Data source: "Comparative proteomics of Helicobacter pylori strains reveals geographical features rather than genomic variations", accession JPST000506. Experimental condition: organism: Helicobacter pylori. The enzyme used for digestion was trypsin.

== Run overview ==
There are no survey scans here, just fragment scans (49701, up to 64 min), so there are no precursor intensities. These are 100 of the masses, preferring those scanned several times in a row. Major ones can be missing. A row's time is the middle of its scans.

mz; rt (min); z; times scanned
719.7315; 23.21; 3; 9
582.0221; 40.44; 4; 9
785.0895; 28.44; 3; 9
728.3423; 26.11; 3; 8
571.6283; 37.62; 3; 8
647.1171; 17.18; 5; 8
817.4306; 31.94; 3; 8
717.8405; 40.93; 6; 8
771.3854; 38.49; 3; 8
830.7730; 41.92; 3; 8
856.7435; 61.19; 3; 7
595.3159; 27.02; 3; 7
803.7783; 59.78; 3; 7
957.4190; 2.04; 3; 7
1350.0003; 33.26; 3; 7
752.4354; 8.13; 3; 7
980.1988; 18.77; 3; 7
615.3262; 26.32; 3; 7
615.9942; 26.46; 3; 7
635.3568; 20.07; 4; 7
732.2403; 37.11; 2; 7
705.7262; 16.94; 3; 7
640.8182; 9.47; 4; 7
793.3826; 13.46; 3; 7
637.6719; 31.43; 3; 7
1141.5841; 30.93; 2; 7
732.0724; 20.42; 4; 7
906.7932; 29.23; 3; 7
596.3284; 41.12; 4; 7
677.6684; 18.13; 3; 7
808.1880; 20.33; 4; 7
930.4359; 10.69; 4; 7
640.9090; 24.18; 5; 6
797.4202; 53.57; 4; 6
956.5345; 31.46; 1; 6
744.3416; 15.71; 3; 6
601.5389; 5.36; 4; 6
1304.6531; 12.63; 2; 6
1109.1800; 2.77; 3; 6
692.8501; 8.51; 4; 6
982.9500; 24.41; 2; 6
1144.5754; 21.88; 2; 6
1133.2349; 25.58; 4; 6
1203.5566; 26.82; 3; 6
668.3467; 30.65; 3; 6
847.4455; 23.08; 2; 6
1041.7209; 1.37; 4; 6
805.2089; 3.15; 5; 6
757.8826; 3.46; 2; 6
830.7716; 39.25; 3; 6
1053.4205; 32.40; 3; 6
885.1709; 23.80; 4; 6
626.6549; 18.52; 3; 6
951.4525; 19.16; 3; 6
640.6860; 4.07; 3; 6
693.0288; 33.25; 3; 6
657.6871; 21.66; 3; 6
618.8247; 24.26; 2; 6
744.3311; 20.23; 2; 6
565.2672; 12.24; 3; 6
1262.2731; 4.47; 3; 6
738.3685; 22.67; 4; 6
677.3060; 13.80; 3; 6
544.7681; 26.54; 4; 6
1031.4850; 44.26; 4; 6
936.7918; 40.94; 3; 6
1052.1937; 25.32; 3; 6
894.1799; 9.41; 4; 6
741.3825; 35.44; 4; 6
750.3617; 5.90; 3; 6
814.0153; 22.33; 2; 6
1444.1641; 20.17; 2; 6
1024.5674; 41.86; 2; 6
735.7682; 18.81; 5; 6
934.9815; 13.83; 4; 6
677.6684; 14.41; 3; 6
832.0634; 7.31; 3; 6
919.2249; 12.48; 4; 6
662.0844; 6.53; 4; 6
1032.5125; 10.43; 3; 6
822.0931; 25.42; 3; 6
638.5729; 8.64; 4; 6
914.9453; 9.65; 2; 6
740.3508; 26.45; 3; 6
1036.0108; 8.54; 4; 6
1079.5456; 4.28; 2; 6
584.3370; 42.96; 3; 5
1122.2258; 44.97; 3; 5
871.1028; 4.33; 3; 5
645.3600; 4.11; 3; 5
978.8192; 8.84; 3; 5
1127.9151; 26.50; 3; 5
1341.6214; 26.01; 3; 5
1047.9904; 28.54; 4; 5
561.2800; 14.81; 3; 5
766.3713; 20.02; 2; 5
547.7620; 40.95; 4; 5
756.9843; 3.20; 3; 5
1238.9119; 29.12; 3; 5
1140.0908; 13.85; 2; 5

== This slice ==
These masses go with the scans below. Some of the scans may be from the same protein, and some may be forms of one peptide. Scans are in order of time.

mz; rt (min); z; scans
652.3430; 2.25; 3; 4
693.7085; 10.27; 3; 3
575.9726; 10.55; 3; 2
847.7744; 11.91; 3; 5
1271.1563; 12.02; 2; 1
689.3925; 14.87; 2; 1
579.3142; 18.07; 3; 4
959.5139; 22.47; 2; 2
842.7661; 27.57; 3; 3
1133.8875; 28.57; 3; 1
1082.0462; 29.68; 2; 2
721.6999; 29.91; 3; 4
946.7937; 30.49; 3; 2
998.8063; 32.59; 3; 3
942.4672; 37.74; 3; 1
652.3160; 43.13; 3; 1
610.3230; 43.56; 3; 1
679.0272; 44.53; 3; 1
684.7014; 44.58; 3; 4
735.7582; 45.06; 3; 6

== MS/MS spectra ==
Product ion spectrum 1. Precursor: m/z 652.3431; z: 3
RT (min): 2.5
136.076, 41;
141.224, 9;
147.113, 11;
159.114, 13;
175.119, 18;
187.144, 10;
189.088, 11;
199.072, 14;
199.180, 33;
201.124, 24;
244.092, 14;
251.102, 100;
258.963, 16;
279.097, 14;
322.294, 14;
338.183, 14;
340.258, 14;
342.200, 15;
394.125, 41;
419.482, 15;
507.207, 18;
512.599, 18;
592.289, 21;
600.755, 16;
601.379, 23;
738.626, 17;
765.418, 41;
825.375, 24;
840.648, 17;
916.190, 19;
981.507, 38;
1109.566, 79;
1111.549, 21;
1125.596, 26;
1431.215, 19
Plausible peptides:
1) DYDLLLIGASESNLLYR, probability 99%
Explained peaks:
y1	175.119
y2	338.183
y6	765.418
y8	981.507
y10	1109.566
b2	279.097
b3	394.125
b4	507.207
a2	251.102
int(LLL)	340.258
int(DLL)	342.200
Imm-Y	136.076

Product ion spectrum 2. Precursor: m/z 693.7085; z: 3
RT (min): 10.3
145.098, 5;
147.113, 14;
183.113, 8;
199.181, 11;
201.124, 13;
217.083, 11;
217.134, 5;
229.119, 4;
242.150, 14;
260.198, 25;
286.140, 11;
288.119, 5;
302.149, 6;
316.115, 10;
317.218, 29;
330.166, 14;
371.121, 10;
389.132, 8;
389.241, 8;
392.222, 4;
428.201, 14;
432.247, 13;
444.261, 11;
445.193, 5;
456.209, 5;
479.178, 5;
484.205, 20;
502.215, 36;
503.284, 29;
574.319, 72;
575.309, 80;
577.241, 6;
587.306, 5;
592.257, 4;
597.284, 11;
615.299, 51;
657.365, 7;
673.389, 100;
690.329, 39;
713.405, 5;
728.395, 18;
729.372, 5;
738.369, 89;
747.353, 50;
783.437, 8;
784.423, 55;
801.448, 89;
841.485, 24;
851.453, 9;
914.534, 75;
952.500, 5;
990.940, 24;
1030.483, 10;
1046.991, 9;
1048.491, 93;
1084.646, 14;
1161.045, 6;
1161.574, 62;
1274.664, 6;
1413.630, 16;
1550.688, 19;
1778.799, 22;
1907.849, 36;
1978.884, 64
Plausible peptides: none found
A peptide near this m/z would explain some peaks: LGPC[+57.0215]YVGPFGLLQVAADGIK (3+, m/z 692.37): y1 147.113, y2 260.198, y3 317.218, y4 432.247, y5 503.284, y6 574.319, y7 673.389, b6 690.329, b7 747.353, y8 801.448, y9 914.534, b10 1048.491, b11 1161.574, b12 1274.664

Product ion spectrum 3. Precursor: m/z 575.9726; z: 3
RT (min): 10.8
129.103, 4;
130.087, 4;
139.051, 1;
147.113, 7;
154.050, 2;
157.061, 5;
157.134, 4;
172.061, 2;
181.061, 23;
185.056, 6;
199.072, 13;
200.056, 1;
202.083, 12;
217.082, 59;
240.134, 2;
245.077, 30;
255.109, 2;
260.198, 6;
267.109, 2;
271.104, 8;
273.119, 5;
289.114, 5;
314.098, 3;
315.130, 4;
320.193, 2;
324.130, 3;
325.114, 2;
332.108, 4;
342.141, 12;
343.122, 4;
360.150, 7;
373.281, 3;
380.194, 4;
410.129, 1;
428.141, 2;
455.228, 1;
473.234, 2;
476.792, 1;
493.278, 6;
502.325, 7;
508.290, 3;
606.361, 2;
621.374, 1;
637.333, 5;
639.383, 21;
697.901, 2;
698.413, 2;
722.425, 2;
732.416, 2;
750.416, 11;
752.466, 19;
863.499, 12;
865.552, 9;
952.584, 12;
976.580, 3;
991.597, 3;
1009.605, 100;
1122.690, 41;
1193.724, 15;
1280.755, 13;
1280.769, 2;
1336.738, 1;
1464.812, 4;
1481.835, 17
Plausible peptides:
1) DESNSAIGSLLHELLK, probability 99%
Explained peaks:
y1	147.113
y2	260.198
y3	373.281
y4	502.325
y5	639.383
y5²⁺	320.193
y6	752.466
y7	865.552
y8	952.584
y8²⁺	476.792
y9	1009.605
y10	1122.690
y11	1193.724
y12	1280.755
y13²⁺	697.901
y14	1481.835
b2	245.077
b3	332.108
y1-H2O	129.103
y1-NH3	130.087
y5-H2O	621.374
y9-H2O	991.597
y14-NH3	1464.812
y14-H2O²⁺	732.416
b3-H2O	314.098
b4-H2O	428.141
a2	217.082
int(SN)	202.083
int(NSA-H2O)	255.109
int(HE)	267.109
int(SNS-H2O)	271.104
int(NSA)	273.119
int(SNS)	289.114
int(SNSA)	360.150
int(LHE)	380.194
int(LLHE)	493.278

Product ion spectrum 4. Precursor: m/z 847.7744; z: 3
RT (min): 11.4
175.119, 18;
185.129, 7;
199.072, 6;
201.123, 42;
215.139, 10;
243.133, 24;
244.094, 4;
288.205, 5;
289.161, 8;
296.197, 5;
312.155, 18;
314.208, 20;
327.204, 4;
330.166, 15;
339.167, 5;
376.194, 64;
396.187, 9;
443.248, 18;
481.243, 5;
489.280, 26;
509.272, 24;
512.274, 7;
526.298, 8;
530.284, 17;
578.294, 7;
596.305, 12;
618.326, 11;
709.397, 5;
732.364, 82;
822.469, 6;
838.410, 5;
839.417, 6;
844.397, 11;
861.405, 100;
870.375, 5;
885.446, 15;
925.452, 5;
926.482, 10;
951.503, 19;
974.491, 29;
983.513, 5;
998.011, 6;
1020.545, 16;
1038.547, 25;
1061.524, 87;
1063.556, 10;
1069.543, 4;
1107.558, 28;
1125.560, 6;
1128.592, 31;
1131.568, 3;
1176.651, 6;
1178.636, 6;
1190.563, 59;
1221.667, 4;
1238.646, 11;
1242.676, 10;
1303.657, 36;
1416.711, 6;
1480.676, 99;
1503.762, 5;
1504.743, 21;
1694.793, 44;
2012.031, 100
Plausible peptides:
1) SLLESPPSNISLLESLENEISNR, probability 99%
Explained peaks:
y1	175.119
y2	289.161
y3	376.194
y4	489.280
y5	618.326
y6	732.364
y7	861.405
y8	974.491
y9	1061.524
y10	1190.563
y11	1303.657
y13	1503.762
y18	2012.031
b2	201.123
b3	314.208
b4	443.248
b5	530.284
b9	925.452
b10	1038.547
b12	1238.646
y18-NH3²⁺	998.011
b3-H2O	296.197
b5-H2O	512.274
b10-H2O	1020.545
b11-H2O	1107.558
int(LE-CO)	215.139
int(LE)	243.133
int(EN)	244.094
int(LES-H2O)	312.155
int(LES)	330.166
int(PPSN)	396.187
int(PPSNI)	509.272
int(PPSNIS)	596.305

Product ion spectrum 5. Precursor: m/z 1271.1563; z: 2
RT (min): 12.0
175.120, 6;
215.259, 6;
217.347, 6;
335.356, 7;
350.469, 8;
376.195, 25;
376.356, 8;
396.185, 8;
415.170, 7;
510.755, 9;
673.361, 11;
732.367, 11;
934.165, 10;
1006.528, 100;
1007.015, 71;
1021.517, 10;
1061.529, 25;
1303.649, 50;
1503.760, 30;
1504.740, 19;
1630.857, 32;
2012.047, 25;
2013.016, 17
The same neutral mass as scan 4, in a different charge state. Shared peaks include scan 4's y1, y3, y6, y9, y11, y13 and y18.
Plausible peptides:
1) SLLESPPSNISLLESLENEISNR, probability 90%
Explained peaks:
y1	175.120
y3	376.195
y6	732.367
y9	1061.529
y11	1303.649
y13	1503.760
y18	2012.047
y18²⁺	1006.528
b10-NH3	1021.517

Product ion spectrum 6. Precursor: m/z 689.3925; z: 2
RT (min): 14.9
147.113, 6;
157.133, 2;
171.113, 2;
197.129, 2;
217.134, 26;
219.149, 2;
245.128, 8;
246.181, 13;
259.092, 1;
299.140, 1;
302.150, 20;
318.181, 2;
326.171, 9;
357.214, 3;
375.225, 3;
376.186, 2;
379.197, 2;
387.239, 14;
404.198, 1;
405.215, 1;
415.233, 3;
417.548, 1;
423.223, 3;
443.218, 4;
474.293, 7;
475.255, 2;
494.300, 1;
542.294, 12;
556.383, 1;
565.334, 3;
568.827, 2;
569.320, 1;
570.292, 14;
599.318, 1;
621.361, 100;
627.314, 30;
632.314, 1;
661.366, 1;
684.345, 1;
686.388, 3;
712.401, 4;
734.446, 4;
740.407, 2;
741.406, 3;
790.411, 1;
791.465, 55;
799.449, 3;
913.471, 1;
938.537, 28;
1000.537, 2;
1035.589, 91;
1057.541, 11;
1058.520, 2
Plausible peptides:
1) QITPFGIFVEVK, probability 99%
Explained peaks:
y1	147.113
y2	246.181
y3	375.225
y4	474.293
y5	621.361
y6	734.446
y7	791.465
y8	938.537
y9	1035.589
y10²⁺	568.827
y3-H2O	357.214
b3-NH3	326.171
b4-NH3	423.223
b5-NH3	570.292
b6-NH3	627.314
int(GI)	171.113
int(PF-CO)	217.134
int(PF)	245.128
int(PFG)	302.150
int(FGI)	318.181
int(FVE)	376.186
int(PFGI)	415.233
int(FVEV)	475.255
Likely interfering peptide: IAEELQYYGSNSFASFIK (3+, m/z 689.68): b4 443.218, y4 494.300, y5 565.334, y6 712.401

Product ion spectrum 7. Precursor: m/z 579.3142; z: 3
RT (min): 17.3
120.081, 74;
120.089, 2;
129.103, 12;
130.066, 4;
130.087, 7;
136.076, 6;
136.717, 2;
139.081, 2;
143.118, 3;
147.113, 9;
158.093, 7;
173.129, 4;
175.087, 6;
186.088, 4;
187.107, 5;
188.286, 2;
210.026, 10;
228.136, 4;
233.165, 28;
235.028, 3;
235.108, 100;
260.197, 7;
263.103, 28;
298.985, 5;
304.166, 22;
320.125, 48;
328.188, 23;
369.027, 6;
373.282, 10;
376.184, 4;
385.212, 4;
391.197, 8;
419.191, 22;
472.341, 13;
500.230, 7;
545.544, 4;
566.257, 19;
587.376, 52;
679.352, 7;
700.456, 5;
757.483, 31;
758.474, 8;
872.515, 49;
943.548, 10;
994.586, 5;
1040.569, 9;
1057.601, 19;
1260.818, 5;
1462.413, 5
Plausible peptides:
1) DFGVFINADGIDVLIK, probability 99%
Explained peaks:
y1	147.113
y2	260.197
y3	373.282
y5	587.376
y6	700.456
y7	757.483
y8	872.515
y9	943.548
y10	1057.601
b2	263.103
b3	320.125
b4	419.191
b5	566.257
b6	679.352
y1-H2O	129.103
y1-NH3	130.087
y10-NH3	1040.569
a2	235.108
a4	391.197
int(NA-CO)	158.093
int(NA)	186.088
int(IN)	228.136
int(FGV)	304.166
int(IDV)	328.188
int(GIDV)	385.212
Imm-F	120.081

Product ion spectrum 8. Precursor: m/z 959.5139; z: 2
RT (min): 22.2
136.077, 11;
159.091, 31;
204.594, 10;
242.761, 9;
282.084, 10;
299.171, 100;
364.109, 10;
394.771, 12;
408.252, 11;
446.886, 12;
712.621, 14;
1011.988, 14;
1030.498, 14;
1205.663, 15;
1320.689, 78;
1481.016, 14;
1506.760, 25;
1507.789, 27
Plausible peptides:
1) NALLWDLQNGLSALYAR, probability 90%
Explained peaks:
y11	1205.663
y12	1320.689
y13	1506.760
b3	299.171
Imm-Y	136.077
Imm-W	159.091

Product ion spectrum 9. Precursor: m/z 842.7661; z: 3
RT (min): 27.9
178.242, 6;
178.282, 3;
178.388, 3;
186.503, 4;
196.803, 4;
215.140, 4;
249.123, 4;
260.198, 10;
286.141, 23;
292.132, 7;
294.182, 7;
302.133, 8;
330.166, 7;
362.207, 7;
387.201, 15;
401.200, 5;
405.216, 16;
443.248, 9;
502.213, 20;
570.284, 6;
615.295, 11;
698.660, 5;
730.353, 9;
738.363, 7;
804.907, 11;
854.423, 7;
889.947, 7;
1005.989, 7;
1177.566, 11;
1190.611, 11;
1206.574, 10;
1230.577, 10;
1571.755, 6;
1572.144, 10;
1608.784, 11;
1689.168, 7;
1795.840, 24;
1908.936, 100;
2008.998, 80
Plausible peptides:
1) LGFSITEAVDGEDGLNKLEMLFK, probability 90%
Explained peaks:
y2	294.182
y14	1608.784
y14²⁺	804.907
y15²⁺	854.423
y16²⁺	889.947
y18	2008.998
b4	405.216
b22²⁺	1190.611
b4-H2O	387.201
int(GFS)	292.132
int(TEA)	302.133
Likely interfering peptide: LGDTDLIAEVEHDYTIYGEELK (3+, m/z 841.74): y2 260.198, b3 286.141, b5 502.213, y15 1795.840, y16 1908.936

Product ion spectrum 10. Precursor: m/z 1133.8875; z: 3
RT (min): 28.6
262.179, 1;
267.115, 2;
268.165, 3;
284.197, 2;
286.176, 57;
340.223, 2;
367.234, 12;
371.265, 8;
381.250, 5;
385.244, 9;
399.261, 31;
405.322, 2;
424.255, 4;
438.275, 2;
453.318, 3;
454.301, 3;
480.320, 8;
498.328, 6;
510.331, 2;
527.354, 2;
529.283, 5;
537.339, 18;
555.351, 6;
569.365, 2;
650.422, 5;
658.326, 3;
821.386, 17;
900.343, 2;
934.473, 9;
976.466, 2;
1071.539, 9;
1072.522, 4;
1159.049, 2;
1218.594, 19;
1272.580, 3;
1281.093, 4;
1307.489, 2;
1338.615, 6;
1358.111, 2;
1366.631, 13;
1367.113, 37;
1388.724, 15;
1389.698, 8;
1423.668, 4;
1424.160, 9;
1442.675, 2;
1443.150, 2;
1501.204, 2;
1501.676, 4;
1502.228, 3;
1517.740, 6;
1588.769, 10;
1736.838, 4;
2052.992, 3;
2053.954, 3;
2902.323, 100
Plausible peptides: none found

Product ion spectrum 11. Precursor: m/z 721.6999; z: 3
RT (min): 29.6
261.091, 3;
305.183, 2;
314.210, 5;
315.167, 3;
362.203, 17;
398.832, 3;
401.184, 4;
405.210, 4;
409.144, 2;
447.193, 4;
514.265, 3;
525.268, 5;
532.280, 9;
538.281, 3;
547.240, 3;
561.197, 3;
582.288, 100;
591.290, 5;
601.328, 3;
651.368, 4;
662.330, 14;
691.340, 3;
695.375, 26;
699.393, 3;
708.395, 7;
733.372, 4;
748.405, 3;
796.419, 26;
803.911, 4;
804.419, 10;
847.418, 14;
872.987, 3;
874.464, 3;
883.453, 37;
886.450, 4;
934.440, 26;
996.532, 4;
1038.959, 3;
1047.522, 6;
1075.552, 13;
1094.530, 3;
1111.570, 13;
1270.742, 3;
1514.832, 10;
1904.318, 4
Plausible peptides:
1) SLNLEGIFNQLSNAAWSGNK, probability 99%
Explained peaks:
y4	405.210
y5	591.290
y6	662.330
y7	733.372
y8	847.418
y9	934.440
y10	1047.522
y15²⁺	803.911
b3	315.167
b8	874.464

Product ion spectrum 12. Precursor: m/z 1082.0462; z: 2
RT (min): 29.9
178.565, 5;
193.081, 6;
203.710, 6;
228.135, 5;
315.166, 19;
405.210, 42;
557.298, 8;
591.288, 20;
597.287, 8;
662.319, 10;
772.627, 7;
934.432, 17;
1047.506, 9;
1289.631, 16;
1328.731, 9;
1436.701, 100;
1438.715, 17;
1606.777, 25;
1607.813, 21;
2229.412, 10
Same neutral mass as scan 11, at another charge and at about the same time. Shared peaks include scan 11's b3, y4, y5, y6, y9 and y10.
Plausible peptides:
1) SLNLEGIFNQLSNAAWSGNK, probability 90%
Explained peaks:
y4	405.210
y5	591.288
y6	662.319
y9	934.432
y10	1047.506
y12	1289.631
y13	1436.701
y15	1606.777
b3	315.166
b5	557.298
b6-NH3	597.287
int(LN)	228.135

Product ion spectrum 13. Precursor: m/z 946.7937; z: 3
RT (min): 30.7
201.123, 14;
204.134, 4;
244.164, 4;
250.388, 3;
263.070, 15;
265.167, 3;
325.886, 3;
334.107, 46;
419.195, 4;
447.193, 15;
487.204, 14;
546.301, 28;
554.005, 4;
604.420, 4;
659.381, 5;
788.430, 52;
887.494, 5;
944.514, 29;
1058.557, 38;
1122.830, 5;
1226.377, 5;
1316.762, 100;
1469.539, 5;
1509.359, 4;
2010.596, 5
Plausible peptides: no confident match

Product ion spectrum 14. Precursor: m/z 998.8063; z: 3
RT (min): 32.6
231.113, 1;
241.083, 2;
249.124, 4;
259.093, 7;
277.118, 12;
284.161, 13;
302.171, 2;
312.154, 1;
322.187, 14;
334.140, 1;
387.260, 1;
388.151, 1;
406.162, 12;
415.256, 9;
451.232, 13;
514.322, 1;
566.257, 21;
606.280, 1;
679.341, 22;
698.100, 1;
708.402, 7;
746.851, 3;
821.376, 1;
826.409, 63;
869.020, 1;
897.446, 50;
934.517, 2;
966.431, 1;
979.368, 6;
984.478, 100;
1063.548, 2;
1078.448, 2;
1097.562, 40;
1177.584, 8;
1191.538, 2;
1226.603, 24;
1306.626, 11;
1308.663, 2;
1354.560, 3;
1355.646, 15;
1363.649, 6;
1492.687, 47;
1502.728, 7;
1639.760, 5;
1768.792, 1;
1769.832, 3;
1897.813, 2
Plausible peptides:
1) STIIVGHPEENEGEFEELSAFLDEFR, probability 99%
Explained peaks:
y2	322.187
y3	451.232
y4	566.257
y5	679.341
y6	826.409
y7	897.446
y8	984.478
y9	1097.562
y10	1226.603
y11	1355.646
y12	1502.728
y16²⁺	966.431
b3	302.171
b4	415.256
b5	514.322
b7	708.402
b10	1063.548
b11	1177.584
b12	1306.626
b13	1363.649
b14	1492.687
b14²⁺	746.851
b15	1639.760
b16	1768.792
b3-H2O	284.161
a4	387.260
int(EE-H2O)	241.083
int(EF-CO)	249.124
int(EE)	259.093
int(EF)	277.118
int(GEF)	334.140
int(EFE-H2O)	388.151
int(EFE)	406.162

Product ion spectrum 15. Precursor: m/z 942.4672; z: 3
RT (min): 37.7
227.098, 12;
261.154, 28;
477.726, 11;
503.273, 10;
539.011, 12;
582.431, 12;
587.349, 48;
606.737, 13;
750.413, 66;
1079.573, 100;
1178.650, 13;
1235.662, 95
Plausible peptides:
1) VGTMGNLSDMFTYGVGIDTLYNVINK isolated at M+3, probability 60%
Explained peaks:
y2	261.154
y5	587.349
y6	750.413
y9	1079.573

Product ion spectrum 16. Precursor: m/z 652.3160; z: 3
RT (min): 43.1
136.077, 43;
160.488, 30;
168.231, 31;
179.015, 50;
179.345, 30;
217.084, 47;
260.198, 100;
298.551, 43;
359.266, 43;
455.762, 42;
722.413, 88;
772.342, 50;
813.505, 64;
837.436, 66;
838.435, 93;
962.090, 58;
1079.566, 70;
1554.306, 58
Plausible peptides:
1) ESASEC[+57.0215]IVEIDESFVLK, probability 45%
2) ESASEC[+57.0215]VIEIDESFVLK, probability 45%
Explained peaks for the first candidate:
y2	260.198
y3	359.266
y6	722.413
y7	837.436
y9	1079.566
b2	217.084

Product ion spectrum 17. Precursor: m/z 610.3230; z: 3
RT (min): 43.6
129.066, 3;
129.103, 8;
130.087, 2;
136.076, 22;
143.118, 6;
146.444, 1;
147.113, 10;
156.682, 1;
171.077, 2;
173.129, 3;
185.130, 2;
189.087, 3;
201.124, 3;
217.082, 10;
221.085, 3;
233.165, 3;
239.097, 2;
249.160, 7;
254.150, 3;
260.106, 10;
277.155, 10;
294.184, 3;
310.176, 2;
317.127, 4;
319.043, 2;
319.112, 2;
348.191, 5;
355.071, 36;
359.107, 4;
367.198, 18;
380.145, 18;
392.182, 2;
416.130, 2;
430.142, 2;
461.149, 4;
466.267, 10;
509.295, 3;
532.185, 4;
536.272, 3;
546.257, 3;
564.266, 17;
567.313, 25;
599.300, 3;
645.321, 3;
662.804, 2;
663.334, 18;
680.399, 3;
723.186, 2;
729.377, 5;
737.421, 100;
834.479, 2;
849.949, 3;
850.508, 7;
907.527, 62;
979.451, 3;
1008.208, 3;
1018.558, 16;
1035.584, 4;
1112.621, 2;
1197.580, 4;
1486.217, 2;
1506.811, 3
Plausible peptides:
1) TDYLAVMQGLGLTVGYK, probability 99%
Explained peaks:
y1	147.113
y2	310.176
y3	367.198
y4	466.267
y5	567.313
y6	680.399
y7	737.421
y8	850.508
y9	907.527
y10	1035.584
b2	217.082
b3	380.145
b5	564.266
b6	663.334
b9	979.451
y1-H2O	129.103
y1-NH3	130.087
y10-NH3	1018.558
y10-H2O²⁺	509.295
b5-H2O	546.257
b6-H2O	645.321
a2	189.087
a5	536.272
int(TV-CO)	173.129
int(LA)	185.130
int(TV)	201.124
int(YL-CO)	249.160
int(MQ)	260.106
int(YL)	277.155
int(MQG)	317.127
int(YLA)	348.191
int(DYL)	392.182
Imm-Y	136.076

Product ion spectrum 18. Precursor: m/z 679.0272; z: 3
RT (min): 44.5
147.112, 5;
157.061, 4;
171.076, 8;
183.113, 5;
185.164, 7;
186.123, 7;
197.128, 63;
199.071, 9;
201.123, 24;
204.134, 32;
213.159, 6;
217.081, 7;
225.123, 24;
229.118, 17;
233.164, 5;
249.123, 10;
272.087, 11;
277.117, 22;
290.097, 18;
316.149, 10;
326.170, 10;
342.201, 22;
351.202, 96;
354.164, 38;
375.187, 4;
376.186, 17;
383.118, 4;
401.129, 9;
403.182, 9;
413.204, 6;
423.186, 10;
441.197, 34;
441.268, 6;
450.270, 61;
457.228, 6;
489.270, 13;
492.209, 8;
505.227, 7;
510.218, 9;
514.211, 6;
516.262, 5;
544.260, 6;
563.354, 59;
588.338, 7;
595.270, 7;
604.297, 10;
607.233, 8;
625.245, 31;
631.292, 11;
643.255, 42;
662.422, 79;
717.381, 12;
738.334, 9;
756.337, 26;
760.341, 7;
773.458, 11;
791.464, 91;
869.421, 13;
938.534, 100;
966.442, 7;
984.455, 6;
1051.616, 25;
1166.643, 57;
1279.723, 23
Plausible peptides:
1) [-17.0265]-QLESSDLLDLFEVLVFGK, probability 99%
Explained peaks:
y1	147.112
y2	204.134
y3	351.202
y4	450.270
y5	563.354
y6	662.422
y7	791.464
y8	938.534
y9	1051.616
y10	1166.643
y11	1279.723
b2	225.123
b3	354.164
b4	441.197
b6	643.255
b7	756.337
b8	869.421
b9	984.455
y2-H2O	186.123
y7-H2O	773.458
b4-H2O	423.186
b5-H2O	510.218
b6-H2O	625.245
b7-H2O	738.334
b9-H2O	966.442
a2	197.128
a3	326.170
a4	413.204
int(VL-CO)	185.164
int(ES-H2O)	199.071
int(DL-CO)	201.123
int(VL)	213.159
int(ES)	217.081
int(DL)	229.118
int(FE-CO)	249.123
int(SSD-H2O)	272.087
int(FE)	277.117
int(SSD)	290.097
int(SDL)	316.149
int(DLL)	342.201
int(DLF)	376.186
int(SSDL)	403.182
int(EVLV)	441.268
int(DLLD)	457.228
int(LDLF)	489.270
int(DLFE)	505.227

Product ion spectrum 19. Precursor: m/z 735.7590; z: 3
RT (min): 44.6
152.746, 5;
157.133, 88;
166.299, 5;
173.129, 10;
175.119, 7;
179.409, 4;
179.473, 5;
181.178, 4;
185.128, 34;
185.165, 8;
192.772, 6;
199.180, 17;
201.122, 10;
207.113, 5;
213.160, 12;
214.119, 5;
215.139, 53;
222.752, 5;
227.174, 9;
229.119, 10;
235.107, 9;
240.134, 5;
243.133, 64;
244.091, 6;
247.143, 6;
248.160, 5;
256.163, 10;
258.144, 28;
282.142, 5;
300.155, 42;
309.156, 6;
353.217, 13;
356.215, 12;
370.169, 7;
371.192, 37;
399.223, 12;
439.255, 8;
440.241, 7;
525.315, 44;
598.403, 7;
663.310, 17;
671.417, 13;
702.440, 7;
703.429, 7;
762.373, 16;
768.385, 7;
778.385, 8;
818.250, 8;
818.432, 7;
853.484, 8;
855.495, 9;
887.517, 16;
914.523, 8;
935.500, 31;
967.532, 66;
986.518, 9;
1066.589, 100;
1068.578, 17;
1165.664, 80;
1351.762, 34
Plausible peptides:
1) ALADLVASISVVVNSQIHIQK, probability 90%
Explained peaks:
y4	525.315
y7	853.484
y8	967.532
y9	1066.589
y10	1165.664
y12	1351.762
b2	185.128
b3	256.163
b4	371.192
y2-NH3	258.144
a2	157.133
int(SI-CO)	173.129
int(LV-CO)	185.165
int(SI)	201.122
int(LV)	213.160
int(VN)	214.119
int(DL)	229.119
int(LAD)	300.155
int(ADLV)	399.223

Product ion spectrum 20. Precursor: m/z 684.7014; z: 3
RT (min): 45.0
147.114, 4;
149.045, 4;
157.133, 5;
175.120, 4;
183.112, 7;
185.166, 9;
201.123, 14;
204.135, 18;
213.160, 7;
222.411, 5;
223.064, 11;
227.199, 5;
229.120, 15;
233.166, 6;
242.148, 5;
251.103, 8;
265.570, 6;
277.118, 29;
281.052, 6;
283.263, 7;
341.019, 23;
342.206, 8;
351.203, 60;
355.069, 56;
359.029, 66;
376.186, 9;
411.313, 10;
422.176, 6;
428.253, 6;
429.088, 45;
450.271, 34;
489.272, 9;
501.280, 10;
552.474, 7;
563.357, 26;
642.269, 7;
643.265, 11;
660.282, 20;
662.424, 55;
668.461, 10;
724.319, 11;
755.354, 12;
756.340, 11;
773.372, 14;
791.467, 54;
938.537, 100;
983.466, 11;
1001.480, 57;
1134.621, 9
Against scan 18, the neutral mass is about 17.02 Da heavier. Recurring here: that scan's y1, y2, y3, y4, y5, y6, y7 and y8. Shifted by that mass: scan 18's b2 to 242.148, b6 to 660.282, b7 to 773.372, b9 to 1001.480.
Plausible peptides:
1) QLESSDLLDLFEVLVFGK, probability 99%
Explained peaks:
y1	147.114
y2	204.135
y3	351.203
y4	450.271
y5	563.357
y6	662.424
y7	791.467
y8	938.537
b2	242.148
b6	660.282
b7	773.372
b9	1001.480
b6-H2O	642.269
b7-H2O	755.354
b7-NH3	756.340
b9-H2O	983.466
int(VL-CO)	185.166
int(DL-CO)	201.123
int(VL)	213.160
int(DL)	229.120
int(FE)	277.118
int(DLF)	376.186
int(LDLF)	489.272

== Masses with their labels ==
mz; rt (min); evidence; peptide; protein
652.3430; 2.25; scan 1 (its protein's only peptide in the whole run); DYDLLLIGASESNLLYR; HP_0031 (rests on one peptide)
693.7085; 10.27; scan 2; unassigned; -
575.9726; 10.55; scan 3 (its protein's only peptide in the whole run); DESNSAIGSLLHELLK; a variant or close relative of Exonuclease (A0AAE5NZJ4) (rests on one peptide)
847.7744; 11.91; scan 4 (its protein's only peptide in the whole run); SLLESPPSNISLLESLENEISNR; uppS (rests on one peptide)
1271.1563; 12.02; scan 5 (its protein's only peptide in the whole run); SLLESPPSNISLLESLENEISNR; uppS (rests on one peptide)
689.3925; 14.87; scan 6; QITPFGIFVEVK; a variant or close relative of rpsA
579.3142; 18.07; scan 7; DFGVFINADGIDVLIK; rpsA
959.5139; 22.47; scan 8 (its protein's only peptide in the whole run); NALLWDLQNGLSALYAR; COG3014 family protein (A0AAE7PKV9) (rests on one peptide)
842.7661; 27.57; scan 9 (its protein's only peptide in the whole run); LGFSITEAVDGEDGLNKLEMLFK; cheV3 (rests on one peptide)
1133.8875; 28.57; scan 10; unassigned; -
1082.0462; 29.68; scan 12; SLNLEGIFNQLSNAAWSGNK; dapD
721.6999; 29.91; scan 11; SLNLEGIFNQLSNAAWSGNK; dapD
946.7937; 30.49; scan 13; unassigned; -
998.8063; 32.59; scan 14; STIIVGHPEENEGEFEELSAFLDEFR; a variant or close relative of rimO
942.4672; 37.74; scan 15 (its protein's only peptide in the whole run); VGTMGNLSDMFTYGVGIDTLYNVINK isolated at M+3 (uncertain); Outer membrane protein (A0A7K1P1F7), if the peptide is right (rests on one peptide)
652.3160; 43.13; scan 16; ESASEC[+57.0215]IVEIDESFVLK (only a guess); -
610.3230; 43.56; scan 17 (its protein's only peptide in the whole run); TDYLAVMQGLGLTVGYK; Outer membrane protein (A0A7K1P1F7) (rests on one peptide)
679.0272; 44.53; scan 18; [-17.0265]-QLESSDLLDLFEVLVFGK; HP_1588 (or a close relative)
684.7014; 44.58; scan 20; QLESSDLLDLFEVLVFGK; HP_1588 (or a close relative)
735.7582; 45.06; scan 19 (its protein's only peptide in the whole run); ALADLVASISVVVNSQIHIQK; LPP20 family lipoprotein (A0A438QEL2) (rests on one peptide)

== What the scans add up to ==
- Scans 6 and 7: 2 peptides of Small ribosomal subunit protein bS1 (rpsA, P56008) or of its close relatives.